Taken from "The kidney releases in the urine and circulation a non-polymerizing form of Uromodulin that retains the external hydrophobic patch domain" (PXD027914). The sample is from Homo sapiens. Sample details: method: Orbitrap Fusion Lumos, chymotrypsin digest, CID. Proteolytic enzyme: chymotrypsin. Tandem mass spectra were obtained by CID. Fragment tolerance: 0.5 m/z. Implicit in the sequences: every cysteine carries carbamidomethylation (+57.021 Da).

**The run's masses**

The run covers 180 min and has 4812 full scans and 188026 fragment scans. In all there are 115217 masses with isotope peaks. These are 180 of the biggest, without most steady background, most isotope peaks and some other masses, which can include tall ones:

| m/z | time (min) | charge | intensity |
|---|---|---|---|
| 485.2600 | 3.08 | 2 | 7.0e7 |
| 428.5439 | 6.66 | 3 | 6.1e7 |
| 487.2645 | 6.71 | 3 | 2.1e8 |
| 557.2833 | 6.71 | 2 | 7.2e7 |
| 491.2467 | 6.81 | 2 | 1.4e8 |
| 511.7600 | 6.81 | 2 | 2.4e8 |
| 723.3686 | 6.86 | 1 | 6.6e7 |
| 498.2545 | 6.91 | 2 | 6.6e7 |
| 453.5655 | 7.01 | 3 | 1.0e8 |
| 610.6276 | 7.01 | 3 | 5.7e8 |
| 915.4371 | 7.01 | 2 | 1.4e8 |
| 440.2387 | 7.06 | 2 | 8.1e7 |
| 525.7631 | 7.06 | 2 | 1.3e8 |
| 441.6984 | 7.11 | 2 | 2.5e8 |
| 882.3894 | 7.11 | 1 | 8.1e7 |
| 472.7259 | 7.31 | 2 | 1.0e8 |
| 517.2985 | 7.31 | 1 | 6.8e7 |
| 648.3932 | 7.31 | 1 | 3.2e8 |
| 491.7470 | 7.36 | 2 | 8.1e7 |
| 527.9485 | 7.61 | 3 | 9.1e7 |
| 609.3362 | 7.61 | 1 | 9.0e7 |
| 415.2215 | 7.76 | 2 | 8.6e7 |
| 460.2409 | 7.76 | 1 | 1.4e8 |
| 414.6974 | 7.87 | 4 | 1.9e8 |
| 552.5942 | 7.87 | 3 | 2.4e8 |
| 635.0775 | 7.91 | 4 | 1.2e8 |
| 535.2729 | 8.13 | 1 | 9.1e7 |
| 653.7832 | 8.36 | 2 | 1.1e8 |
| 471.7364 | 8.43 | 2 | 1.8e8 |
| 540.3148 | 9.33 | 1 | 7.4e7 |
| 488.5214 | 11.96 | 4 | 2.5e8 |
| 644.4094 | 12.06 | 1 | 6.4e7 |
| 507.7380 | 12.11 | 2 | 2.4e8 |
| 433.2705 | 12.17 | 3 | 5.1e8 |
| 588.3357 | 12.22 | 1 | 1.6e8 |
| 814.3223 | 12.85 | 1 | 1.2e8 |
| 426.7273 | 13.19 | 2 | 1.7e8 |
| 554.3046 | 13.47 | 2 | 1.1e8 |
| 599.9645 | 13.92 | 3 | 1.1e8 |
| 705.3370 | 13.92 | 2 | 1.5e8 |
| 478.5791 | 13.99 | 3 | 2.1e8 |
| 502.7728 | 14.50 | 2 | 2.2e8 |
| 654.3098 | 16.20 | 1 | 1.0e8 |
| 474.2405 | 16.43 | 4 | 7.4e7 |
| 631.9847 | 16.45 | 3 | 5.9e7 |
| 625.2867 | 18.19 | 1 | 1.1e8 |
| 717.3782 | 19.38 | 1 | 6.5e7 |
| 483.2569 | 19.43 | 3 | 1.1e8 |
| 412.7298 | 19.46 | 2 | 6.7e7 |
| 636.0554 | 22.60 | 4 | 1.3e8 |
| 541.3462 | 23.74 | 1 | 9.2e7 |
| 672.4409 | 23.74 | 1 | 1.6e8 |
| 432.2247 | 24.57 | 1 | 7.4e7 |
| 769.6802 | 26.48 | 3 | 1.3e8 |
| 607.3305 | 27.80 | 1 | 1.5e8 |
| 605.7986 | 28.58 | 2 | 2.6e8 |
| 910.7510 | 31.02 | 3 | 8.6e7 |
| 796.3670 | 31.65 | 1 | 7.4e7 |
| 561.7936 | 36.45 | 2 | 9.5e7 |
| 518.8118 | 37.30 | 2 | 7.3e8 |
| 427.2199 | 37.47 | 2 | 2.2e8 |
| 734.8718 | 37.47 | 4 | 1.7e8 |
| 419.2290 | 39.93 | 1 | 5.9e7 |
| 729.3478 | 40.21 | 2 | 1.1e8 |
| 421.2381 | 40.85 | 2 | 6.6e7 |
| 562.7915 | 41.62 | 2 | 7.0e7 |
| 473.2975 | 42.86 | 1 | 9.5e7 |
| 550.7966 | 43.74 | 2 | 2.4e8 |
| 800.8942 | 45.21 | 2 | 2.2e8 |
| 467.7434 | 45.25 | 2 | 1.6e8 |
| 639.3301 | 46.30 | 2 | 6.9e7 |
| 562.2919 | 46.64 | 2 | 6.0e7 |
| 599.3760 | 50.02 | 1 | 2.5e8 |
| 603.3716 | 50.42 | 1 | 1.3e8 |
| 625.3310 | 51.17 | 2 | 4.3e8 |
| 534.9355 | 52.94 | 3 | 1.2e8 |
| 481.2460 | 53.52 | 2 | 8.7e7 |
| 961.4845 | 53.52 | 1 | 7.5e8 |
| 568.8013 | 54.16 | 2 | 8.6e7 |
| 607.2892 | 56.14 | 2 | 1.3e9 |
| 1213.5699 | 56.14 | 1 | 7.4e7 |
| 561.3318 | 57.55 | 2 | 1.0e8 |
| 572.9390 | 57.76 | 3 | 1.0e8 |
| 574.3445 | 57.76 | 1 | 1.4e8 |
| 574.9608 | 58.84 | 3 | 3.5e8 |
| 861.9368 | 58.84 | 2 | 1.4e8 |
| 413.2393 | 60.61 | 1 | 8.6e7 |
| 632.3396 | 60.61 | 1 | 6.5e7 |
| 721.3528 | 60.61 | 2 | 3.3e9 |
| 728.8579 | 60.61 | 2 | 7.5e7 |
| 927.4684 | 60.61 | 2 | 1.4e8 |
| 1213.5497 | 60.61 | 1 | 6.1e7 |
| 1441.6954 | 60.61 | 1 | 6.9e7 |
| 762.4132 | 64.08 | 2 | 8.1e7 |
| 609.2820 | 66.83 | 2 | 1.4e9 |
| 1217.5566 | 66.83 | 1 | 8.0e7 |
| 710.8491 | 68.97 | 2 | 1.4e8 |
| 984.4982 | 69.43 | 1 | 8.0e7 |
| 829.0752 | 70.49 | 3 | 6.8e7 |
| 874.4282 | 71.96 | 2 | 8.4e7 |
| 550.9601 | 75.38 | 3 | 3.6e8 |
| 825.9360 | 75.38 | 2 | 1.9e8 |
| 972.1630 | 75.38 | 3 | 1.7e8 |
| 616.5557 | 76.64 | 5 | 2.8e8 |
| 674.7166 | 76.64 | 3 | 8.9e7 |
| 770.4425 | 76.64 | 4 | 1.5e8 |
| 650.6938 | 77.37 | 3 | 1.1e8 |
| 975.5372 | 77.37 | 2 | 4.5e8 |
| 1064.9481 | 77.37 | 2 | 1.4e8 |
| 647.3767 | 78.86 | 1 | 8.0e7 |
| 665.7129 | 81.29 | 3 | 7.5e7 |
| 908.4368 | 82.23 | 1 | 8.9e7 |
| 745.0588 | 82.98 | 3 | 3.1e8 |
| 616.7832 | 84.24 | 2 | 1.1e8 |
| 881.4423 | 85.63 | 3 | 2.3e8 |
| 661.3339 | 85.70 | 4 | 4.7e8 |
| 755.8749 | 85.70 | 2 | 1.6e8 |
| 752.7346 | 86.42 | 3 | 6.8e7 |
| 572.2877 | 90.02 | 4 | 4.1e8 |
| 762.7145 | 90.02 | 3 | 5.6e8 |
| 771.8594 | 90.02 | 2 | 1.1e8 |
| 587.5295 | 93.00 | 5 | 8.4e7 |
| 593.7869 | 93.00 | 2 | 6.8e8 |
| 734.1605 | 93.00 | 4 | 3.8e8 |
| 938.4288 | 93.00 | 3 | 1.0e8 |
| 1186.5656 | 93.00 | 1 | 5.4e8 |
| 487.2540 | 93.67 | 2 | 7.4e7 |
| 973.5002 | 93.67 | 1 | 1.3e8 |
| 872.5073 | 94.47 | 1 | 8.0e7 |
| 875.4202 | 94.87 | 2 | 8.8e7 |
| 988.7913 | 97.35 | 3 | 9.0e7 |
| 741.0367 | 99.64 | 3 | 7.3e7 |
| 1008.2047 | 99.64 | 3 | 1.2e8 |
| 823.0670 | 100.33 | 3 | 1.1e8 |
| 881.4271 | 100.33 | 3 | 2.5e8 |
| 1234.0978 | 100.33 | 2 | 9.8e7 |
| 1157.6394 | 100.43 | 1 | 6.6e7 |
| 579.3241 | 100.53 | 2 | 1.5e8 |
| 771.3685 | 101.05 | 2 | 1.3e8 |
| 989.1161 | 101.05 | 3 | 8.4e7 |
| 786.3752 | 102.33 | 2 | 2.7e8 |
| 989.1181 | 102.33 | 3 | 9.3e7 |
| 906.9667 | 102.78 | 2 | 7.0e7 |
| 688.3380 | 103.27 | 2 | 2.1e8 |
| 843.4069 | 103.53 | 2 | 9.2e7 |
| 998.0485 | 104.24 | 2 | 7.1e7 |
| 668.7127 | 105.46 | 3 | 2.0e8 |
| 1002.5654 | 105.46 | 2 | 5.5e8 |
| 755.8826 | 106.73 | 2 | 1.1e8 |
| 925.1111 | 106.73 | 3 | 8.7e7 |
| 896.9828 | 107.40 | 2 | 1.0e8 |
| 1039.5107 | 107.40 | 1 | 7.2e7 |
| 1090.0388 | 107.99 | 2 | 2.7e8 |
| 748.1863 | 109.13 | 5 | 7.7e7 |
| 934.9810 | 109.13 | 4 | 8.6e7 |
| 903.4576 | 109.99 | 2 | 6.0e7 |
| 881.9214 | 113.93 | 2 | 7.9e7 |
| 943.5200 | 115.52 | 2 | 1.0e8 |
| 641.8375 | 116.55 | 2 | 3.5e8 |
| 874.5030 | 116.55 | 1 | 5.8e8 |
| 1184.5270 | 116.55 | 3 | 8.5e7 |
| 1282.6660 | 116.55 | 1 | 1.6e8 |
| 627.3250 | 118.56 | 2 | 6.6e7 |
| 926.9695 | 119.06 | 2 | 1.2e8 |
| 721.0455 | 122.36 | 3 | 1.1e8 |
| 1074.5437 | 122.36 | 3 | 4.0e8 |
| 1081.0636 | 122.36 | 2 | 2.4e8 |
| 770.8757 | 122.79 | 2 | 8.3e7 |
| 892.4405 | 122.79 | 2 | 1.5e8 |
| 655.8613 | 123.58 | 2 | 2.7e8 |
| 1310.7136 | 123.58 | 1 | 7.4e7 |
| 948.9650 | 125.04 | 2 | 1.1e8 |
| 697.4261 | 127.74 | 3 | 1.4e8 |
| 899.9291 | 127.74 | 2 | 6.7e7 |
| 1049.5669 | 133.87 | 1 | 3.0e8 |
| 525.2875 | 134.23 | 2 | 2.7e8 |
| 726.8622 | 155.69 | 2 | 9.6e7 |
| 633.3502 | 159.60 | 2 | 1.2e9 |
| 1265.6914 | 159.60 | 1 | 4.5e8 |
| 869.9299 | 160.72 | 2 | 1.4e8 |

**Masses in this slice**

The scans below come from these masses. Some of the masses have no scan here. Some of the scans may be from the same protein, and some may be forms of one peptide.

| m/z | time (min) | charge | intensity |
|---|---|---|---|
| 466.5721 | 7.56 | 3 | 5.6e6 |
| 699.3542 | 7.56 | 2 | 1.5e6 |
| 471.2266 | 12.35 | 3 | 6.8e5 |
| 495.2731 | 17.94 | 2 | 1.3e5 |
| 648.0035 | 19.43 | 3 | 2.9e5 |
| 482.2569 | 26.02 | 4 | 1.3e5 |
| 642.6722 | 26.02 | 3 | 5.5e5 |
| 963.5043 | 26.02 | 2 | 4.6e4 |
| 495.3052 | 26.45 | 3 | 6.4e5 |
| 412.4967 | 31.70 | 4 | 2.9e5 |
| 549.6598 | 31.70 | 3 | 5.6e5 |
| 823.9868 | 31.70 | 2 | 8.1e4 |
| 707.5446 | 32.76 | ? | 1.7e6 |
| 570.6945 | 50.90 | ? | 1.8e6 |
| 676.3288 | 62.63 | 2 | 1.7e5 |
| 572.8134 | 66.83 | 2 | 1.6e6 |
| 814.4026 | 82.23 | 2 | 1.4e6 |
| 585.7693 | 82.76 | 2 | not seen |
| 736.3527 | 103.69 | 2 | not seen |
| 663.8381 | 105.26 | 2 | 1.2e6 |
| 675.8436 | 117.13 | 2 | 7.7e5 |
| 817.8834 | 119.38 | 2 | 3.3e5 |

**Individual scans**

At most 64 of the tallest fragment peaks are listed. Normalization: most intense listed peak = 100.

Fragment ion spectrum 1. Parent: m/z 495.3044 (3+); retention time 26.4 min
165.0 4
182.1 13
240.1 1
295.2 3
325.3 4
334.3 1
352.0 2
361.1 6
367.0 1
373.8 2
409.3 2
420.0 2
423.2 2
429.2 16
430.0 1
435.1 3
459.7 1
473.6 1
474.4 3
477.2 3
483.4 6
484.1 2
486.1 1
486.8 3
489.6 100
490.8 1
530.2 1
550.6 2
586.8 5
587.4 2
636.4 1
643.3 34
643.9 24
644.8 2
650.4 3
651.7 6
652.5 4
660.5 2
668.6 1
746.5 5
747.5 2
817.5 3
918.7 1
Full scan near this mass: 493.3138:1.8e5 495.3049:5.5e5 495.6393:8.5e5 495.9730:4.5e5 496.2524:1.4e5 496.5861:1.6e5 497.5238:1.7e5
ID: QQKPGKAPKLLIY
Confidence: near certain, 99%
From: Immunoglobulin kappa variable 1D-13 (IGKV1D-13, A0A0B4J2D9) (or a close relative)
Annotation:
182.1  y_1+
295.2  y_2+
746.5  y_6+
650.4  b_6-NH3+
429.2  b_12-H2O+++
643.3  b_12-H2O++ or b_12-NH3++
489.6  parent-H2O+++
747.5  y_6+ M+1

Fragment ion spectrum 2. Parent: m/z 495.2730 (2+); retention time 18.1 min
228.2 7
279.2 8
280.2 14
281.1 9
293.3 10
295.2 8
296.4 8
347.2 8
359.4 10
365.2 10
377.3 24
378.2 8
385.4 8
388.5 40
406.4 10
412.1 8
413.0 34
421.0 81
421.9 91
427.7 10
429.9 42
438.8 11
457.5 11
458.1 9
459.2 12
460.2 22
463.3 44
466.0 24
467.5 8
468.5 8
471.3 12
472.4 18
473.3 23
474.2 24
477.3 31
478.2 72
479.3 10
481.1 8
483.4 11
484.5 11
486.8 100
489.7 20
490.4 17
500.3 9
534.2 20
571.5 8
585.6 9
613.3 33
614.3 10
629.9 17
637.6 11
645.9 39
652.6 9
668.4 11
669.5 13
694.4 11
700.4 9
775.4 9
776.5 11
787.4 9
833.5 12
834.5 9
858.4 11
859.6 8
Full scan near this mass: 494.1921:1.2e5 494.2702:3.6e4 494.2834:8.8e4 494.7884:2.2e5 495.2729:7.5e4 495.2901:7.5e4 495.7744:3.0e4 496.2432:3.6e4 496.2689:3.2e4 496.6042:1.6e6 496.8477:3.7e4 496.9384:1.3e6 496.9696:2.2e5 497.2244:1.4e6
ID: RASQGISSAL
Confidence: near certain, 99%
From: Immunoglobulin kappa variable 1D-13 (IGKV1D-13, A0A0B4J2D9)
Annotation:
377.3  y_4+
490.4  y_5+
833.5  y_9+
228.2  b_2+
500.3  b_5+
613.3  b_6+
700.4  b_7+
787.4  b_8+
858.4  b_9+
429.9  b_9++
483.4  b_5-NH3+
385.4  b_8-H2O++
486.8  parent-H2O++
378.2  y_4+ M+1
614.3  b_6+ M+1

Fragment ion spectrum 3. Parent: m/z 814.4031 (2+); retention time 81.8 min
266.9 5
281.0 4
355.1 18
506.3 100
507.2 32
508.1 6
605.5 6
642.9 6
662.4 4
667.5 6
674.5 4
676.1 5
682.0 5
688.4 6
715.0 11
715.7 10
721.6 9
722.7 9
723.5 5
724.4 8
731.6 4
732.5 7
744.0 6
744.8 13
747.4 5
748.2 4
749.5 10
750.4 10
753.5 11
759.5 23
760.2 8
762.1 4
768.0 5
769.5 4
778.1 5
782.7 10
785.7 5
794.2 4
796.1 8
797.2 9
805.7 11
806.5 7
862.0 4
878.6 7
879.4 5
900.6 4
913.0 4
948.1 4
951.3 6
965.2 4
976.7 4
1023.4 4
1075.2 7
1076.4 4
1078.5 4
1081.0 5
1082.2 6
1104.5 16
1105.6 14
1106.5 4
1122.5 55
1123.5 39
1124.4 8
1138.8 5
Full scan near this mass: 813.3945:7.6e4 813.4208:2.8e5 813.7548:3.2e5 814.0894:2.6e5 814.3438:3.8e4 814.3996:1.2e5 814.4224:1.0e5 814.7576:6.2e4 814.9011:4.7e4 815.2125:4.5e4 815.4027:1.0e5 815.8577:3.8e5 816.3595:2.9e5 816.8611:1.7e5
ID: IYDASSLESGVPSRF
Confidence: near certain, 99%
From: Immunoglobulin kappa variable 1D-13 (IGKV1D-13, A0A0B4J2D9)
Annotation:
506.3  y_4+
605.5  y_5+
662.4  y_6+
749.5  y_7+
1078.5  y_10+
1023.4  b_10+
1122.5  b_11+
1104.5  b_11-H2O+
805.7  parent-H2O++
507.2  y_4+ M+1
1105.6  b_11-H2O+ M+1
1123.5  b_11+ M+1

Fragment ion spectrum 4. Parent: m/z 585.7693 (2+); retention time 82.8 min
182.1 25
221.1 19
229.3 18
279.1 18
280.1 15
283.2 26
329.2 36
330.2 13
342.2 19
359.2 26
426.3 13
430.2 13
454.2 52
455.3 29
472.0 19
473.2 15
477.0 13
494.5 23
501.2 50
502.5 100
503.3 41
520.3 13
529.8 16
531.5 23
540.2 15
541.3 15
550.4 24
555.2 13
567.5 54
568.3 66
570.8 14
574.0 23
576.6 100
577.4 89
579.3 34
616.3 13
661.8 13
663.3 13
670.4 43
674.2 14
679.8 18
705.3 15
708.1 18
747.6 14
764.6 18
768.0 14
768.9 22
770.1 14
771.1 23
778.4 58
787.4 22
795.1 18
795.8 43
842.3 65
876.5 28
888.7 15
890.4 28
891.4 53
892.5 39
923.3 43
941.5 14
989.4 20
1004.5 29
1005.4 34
ID: SLQPEDFATY
Confidence: near certain, 99%
From: Immunoglobulin kappa variable 1D-13 (IGKV1D-13, A0A0B4J2D9) (or a close relative)
Annotation:
182.1  y_1+
283.2  y_2+
501.2  y_4+
616.3  y_5+
842.3  y_7+
329.2  b_3+
426.3  b_4+
555.2  b_5+
670.4  b_6+
989.4  b_9+
576.6  parent-H2O++

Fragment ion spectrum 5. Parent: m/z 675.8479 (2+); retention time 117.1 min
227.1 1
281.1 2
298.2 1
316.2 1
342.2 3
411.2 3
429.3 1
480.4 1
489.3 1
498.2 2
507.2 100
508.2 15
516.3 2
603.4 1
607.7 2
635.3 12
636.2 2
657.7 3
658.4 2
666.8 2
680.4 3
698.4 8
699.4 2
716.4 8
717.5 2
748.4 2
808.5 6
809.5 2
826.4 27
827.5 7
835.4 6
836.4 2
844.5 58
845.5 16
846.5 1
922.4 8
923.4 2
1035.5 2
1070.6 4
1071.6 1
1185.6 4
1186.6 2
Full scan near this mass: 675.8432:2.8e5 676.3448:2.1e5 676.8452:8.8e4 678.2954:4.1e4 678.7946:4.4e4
ID: TLTISSLQPEDF
Confidence: very likely, 90%
From: Immunoglobulin kappa variable 1D-13 (IGKV1D-13, A0A0B4J2D9) (or a close relative)
Annotation:
281.1  y_2+
507.2  y_4+
635.3  y_5+
748.4  y_6+
835.4  y_7+
922.4  y_8+
1035.5  y_9+
316.2  b_3+
516.3  b_5+
603.4  b_6+
716.4  b_7+
844.5  b_8+
1070.6  b_10+
1185.6  b_11+
298.2  b_3-H2O+
411.2  b_4-H2O+
498.2  b_5-H2O+
698.4  b_7-H2O+
826.4  b_8-H2O+
666.8  parent-H2O++
508.2  y_4+ M+1
636.2  y_5+ M+1
699.4  b_7-H2O+ M+1
717.5  b_7+ M+1
836.4  y_7+ M+1
845.5  b_8+ M+1
923.4  y_8+ M+1
1071.6  b_10+ M+1
1186.6  b_11+ M+1

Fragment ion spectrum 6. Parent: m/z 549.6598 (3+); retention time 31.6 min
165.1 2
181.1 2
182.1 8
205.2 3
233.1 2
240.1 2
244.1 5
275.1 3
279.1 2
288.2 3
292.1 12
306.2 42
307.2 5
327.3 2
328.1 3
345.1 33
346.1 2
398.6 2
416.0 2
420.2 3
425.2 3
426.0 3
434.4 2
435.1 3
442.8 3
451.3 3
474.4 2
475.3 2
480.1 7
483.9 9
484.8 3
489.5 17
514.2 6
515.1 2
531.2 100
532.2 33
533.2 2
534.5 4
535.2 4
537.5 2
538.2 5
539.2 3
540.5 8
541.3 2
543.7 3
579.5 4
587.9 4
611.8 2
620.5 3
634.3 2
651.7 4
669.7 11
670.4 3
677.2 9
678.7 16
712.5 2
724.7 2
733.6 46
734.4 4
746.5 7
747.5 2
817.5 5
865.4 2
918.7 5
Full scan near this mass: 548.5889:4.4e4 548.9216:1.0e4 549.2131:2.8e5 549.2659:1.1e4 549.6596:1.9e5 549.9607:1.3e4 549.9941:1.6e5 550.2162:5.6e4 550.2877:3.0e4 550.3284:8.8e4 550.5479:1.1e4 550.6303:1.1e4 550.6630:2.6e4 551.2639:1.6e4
ID: YQQKPGKAPKLLIY
Confidence: near certain, 99%
From: Immunoglobulin kappa variable 1D-13 (IGKV1D-13, A0A0B4J2D9) (or a close relative)
Annotation:
182.1  y_1+
746.5  y_6+
817.5  y_7+
678.7  y_12++
292.1  b_2+
420.2  b_3+
451.3  b_8++
620.5  b_11++
677.2  b_12++
733.6  b_13++
489.5  b_13+++
531.2  b_4-NH3+
669.7  y_12-H2O++ or y_12-NH3++
532.2  b_4-NH3+ M+1
747.5  y_6+ M+1

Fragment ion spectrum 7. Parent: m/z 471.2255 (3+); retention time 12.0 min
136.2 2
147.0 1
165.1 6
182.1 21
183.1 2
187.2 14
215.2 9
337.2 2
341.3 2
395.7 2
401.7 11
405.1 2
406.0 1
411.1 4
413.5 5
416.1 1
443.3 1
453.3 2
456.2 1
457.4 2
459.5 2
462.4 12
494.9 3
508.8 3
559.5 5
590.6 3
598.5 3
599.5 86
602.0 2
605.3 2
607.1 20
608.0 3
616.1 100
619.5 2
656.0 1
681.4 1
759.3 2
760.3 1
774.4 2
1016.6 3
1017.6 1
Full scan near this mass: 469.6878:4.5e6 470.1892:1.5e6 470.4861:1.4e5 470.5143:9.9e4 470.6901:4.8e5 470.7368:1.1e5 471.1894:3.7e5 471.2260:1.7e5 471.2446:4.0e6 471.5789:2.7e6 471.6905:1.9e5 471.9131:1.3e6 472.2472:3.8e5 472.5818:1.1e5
ID: TITGAQTEDEAIY
Confidence: very likely, 90%
Annotation:
182.1  y_1+
599.5  y_11++
215.2  b_2+
401.7  b_8++
459.5  b_9++
559.5  b_11++
616.1  b_12++
607.1  b_12-H2O++
187.2  a_2+

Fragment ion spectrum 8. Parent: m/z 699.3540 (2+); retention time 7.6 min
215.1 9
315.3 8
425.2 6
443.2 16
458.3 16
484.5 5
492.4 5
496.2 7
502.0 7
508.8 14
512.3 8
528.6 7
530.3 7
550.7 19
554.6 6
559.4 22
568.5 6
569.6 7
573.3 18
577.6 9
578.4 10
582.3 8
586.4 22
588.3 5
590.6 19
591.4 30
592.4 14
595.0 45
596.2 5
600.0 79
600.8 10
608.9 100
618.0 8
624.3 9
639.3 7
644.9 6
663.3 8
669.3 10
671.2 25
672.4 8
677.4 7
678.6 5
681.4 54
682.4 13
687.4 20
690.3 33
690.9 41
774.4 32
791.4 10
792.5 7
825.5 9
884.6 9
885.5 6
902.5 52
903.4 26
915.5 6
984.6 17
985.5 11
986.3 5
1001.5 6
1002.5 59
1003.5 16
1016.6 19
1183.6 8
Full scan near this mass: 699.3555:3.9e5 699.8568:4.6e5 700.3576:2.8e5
ID: TISRDNSKNSLY
Confidence: near certain, 99%
From: Immunoglobulin heavy variable 3-43D (IGHV3-43D, P0DP04) (or a close relative)
Annotation:
496.2  y_4+
624.3  y_5+
825.5  y_7+
1183.6  y_10+
215.1  b_2+
458.3  b_4+
573.3  b_5+
687.4  b_6+
774.4  b_7+
902.5  b_8+
1016.6  b_9+
508.8  b_9++
608.9  b_11++
669.3  b_6-H2O+
884.6  b_8-H2O+
690.3  parent-H2O++
903.4  b_8+ M+1

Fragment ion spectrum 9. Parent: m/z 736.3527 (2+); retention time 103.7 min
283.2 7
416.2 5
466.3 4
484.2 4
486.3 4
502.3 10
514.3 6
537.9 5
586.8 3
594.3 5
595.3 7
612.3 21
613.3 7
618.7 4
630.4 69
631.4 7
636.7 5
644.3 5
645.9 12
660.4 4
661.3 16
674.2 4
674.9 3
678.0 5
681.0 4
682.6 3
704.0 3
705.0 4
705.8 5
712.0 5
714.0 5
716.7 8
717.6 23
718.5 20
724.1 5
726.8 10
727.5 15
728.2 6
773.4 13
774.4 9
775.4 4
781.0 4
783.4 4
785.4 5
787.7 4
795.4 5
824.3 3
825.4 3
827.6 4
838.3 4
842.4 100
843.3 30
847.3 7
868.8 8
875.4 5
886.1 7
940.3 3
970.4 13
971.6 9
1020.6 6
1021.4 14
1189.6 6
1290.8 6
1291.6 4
Relative to scan 4, this peptide measures about 301.17 Da heavier. Recurring here: scan 4's y_2+ and y_7+. Moved by the same mass: that scan's b_3+ to 630.4 (b_6+ here), b_9+ to 1290.8 (b_12+ here).
ID: TISSLQPEDFATY
Confidence: near certain, 99%
From: Immunoglobulin kappa variable 1D-13 (IGKV1D-13, A0A0B4J2D9) (or a close relative)
Annotation:
283.2  y_2+
842.4  y_7+
970.4  y_8+
502.3  b_5+
630.4  b_6+
1189.6  b_11+
1290.8  b_12+
824.3  y_7-H2O+
612.3  b_6-H2O+
631.4  b_6+ M+1
843.3  y_7+ M+1
1291.6  b_12+ M+1

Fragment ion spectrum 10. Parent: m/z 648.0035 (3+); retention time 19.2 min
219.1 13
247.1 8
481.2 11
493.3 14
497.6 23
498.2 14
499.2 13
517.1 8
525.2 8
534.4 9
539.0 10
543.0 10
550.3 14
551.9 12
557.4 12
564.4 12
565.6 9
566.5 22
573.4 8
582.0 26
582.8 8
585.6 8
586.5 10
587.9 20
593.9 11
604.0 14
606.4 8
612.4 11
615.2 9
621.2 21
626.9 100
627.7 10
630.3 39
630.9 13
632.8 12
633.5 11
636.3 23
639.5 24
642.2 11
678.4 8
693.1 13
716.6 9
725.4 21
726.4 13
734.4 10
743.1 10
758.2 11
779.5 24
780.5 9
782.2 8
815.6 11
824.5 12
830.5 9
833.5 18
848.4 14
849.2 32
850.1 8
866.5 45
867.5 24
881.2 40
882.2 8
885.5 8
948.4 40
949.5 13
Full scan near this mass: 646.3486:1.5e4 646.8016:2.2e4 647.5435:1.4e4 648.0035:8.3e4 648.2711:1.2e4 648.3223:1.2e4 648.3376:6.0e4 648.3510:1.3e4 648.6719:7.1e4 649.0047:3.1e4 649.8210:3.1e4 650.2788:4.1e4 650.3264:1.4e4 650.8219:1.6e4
ID: M(ox)VTERTVDKSTGKPTLY
Confidence: near certain, 99%
Annotation:
493.3  y_4+
678.4  y_6+
779.5  y_7+
866.5  y_8+
498.2  y_9++
247.1  b_2+
734.4  b_6+
833.5  b_7+
948.4  b_8+
539.0  b_9++
632.8  b_11++
725.4  b_13++
824.5  b_15++
881.2  b_16++
573.4  b_10-H2O++
219.1  a_2+
848.4  y_15++ or y_8-H2O+
642.2  parent-H2O+++
780.5  y_7+ M+1
867.5  y_8+ M+1
949.5  b_8+ M+1

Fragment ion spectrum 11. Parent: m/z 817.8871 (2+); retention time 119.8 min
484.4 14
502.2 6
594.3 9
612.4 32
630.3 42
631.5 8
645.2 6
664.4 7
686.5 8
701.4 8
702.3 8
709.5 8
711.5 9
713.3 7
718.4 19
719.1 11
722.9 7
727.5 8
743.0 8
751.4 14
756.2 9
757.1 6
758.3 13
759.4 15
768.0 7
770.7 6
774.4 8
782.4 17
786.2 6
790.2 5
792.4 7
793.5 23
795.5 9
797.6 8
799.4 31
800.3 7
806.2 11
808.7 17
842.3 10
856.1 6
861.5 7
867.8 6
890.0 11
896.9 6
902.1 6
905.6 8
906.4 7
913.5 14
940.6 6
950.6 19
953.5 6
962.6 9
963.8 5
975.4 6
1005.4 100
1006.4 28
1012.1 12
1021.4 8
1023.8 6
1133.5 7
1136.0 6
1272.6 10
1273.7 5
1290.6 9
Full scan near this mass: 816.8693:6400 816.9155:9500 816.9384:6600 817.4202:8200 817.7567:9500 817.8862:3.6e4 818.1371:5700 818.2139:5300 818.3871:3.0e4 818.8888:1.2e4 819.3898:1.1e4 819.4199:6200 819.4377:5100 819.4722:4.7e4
Relative to scan 9, this peptide measures about 163.07 Da heavier. Shared peaks include scan 9's b_5+, b_6+ and b_12+. Moved by the same mass: that scan's y_7+ to 1005.4 (y_8+ here), y_8+ to 1133.5 (y_9+ here).
ID: TISSLQPEDFATYY
Confidence: very likely, 90%
From: Immunoglobulin kappa variable 1D-13 (IGKV1D-13, A0A0B4J2D9) (or a close relative)
Annotation:
664.4  y_5+
1005.4  y_8+
1133.5  y_9+
502.2  b_5+
630.3  b_6+
727.5  b_7+
1290.6  b_12+
484.4  b_5-H2O+
612.4  b_6-H2O+
709.5  b_7-H2O+
953.5  b_9-H2O+
1272.6  b_12-H2O+
631.5  b_6+ M+1
1006.4  y_8+ M+1

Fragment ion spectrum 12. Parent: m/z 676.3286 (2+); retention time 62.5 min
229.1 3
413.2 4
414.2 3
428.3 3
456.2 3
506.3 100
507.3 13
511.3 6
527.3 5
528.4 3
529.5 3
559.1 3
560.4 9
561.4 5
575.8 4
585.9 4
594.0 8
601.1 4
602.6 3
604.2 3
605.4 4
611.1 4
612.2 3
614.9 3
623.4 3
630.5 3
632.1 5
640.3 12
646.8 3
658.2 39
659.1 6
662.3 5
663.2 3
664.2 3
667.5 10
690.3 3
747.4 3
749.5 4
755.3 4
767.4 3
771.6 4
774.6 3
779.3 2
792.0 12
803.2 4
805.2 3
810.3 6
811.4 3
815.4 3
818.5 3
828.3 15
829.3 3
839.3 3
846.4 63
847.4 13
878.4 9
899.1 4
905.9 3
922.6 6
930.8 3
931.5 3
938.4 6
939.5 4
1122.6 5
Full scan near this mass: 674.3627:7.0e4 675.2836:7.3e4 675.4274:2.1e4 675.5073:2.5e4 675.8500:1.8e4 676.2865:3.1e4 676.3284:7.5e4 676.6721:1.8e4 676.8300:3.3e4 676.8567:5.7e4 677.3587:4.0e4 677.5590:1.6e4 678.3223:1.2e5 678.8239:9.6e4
Relative to scan 3, the neutral mass is about 276.15 Da lighter. Shared peaks include scan 3's y_4+, y_5+ and y_7+. Moved by the same mass: that scan's b_10+ to 747.4 (b_8+ here), b_11+ to 846.4 (b_9+ here).
ID: DASSLESGVPSRF
Confidence: near certain, 99%
From: Immunoglobulin kappa variable 1D-13 (IGKV1D-13, A0A0B4J2D9)
Annotation:
506.3  y_4+
605.4  y_5+
749.5  y_7+
878.4  y_8+
690.3  b_7+
747.4  b_8+
846.4  b_9+
594.0  b_12++
456.2  b_5-H2O+
828.3  b_9-H2O+
667.5  parent-H2O++
507.3  y_4+ M+1
829.3  b_9-H2O+ M+1
847.4  b_9+ M+1

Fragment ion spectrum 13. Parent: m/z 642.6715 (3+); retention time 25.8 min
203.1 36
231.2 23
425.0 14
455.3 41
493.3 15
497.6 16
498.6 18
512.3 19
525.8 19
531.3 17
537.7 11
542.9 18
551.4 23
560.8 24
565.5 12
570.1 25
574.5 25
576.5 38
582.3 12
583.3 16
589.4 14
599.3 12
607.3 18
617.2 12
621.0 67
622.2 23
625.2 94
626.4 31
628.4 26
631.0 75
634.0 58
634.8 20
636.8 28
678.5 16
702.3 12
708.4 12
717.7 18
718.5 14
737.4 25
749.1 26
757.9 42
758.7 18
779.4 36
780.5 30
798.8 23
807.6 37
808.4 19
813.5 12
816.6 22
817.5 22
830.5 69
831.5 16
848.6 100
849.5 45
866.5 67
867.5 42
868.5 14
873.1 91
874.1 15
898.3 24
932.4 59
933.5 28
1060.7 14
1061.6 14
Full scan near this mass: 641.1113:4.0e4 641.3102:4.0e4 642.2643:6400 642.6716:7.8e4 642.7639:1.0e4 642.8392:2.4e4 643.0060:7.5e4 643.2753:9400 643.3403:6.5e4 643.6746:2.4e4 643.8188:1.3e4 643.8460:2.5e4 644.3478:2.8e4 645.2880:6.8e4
Relative to scan 10, this peptide measures about 16.00 Da lighter. Recurring here: that scan's y_4+, y_6+, y_7+ and y_8+. Shifted by that mass, divided by the ion's charge: that scan's b_2+ to 231.2, b_8+ to 932.4, b_11++ to 625.2, b_13++ to 717.7, b_15++ to 816.6.
ID: MVTERTVDKSTGKPTLY
Confidence: near certain, 99%
Annotation:
493.3  y_4+
678.5  y_6+
779.4  y_7+
866.5  y_8+
848.6  y_15++
898.3  y_16++
231.2  b_2+
617.2  b_5+
932.4  b_8+
1060.7  b_9+
574.5  b_10++
625.2  b_11++
717.7  b_13++
816.6  b_15++
873.1  b_16++
565.5  b_10-H2O++
708.4  b_13-H2O++
807.6  b_15-H2O++
203.1  a_2+
599.3  b_5-H2O+ or y_16+++
636.8  parent-H2O+++
867.5  y_8+ M+1
933.5  b_8+ M+1

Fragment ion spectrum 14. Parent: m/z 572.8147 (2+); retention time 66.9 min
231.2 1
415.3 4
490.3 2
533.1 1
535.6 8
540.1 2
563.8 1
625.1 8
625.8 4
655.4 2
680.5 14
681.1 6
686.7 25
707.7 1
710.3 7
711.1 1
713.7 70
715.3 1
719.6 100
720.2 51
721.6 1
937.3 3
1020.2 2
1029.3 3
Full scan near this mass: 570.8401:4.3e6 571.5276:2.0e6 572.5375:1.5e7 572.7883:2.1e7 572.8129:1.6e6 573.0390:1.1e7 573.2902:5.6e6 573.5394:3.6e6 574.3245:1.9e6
ID: unknown

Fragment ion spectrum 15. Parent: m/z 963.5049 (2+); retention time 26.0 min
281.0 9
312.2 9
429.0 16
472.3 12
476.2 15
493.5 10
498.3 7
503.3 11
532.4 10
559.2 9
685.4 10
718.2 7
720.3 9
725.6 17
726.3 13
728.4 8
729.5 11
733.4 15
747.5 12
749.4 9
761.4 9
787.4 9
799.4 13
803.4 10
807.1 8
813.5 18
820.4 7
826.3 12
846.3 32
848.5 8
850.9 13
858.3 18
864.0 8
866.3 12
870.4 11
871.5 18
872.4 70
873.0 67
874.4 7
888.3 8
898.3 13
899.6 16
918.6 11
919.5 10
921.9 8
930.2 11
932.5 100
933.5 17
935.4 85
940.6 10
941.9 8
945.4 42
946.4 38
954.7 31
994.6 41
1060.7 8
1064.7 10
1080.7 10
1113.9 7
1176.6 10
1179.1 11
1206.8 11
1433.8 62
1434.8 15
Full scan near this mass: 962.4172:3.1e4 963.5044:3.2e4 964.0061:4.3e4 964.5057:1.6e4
The same neutral mass as scan 13, in a different charge state and at about the same time. Recurring here: scan 13's b_8+, b_9+, b_16++, y_4+, y_8+ and y_16++.
ID: MVTERTVDKSTGKPTLY
Confidence: near certain, 99%
Annotation:
493.5  y_4+
866.3  y_8+
994.6  y_9+
733.4  y_13++
898.3  y_16++
718.2  b_6+
932.5  b_8+
1060.7  b_9+
1433.8  b_13+
873.0  b_16++
761.4  y_7-H2O+
799.4  b_7-H2O+
864.0  b_16-H2O++
954.7  parent-H2O++
933.5  b_8+ M+1
1434.8  b_13+ M+1

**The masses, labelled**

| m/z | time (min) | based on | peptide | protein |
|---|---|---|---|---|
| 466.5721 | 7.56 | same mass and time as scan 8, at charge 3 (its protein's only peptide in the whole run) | TISRDNSKNSLY | IGHV3-43D (or a close relative) (rests on one peptide) |
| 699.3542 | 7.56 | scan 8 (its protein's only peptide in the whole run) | TISRDNSKNSLY | IGHV3-43D (or a close relative) (rests on one peptide) |
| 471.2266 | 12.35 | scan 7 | TITGAQTEDEAIY | - |
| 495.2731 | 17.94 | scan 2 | RASQGISSAL | IGKV1D-13 |
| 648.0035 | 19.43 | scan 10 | M(ox)VTERTVDKSTGKPTLY | - |
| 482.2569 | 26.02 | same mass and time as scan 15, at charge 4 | MVTERTVDKSTGKPTLY | - |
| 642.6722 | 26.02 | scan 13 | MVTERTVDKSTGKPTLY | - |
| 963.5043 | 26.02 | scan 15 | MVTERTVDKSTGKPTLY | - |
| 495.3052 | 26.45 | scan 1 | QQKPGKAPKLLIY | IGKV1D-13 (or a close relative) |
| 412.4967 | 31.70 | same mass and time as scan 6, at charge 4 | YQQKPGKAPKLLIY | IGKV1D-13 (or a close relative) |
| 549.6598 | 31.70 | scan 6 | YQQKPGKAPKLLIY | IGKV1D-13 (or a close relative) |
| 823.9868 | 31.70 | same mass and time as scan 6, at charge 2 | YQQKPGKAPKLLIY | IGKV1D-13 (or a close relative) |
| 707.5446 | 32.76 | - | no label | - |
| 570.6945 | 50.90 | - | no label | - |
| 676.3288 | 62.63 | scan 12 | DASSLESGVPSRF | IGKV1D-13 |
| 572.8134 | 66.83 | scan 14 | no label | - |
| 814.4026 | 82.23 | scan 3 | IYDASSLESGVPSRF | IGKV1D-13 |
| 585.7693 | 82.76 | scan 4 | SLQPEDFATY | IGKV1D-13 (or a close relative) |
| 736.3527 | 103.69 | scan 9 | TISSLQPEDFATY | IGKV1D-13 (or a close relative) |
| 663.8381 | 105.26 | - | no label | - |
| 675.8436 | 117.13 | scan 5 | TLTISSLQPEDF | IGKV1D-13 (or a close relative) |
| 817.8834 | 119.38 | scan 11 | TISSLQPEDFATYY | IGKV1D-13 (or a close relative) |

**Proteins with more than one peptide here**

- Scans 1, 2, 3, 4, 5, 6, 9, 11 and 12: 9 peptides of Immunoglobulin kappa variable 1D-13 (IGKV1D-13, A0A0B4J2D9). These scans cover residues 46-55, 58-84 and 94-109 of its 117 residues. 6 of the peptides could also come from a close relative.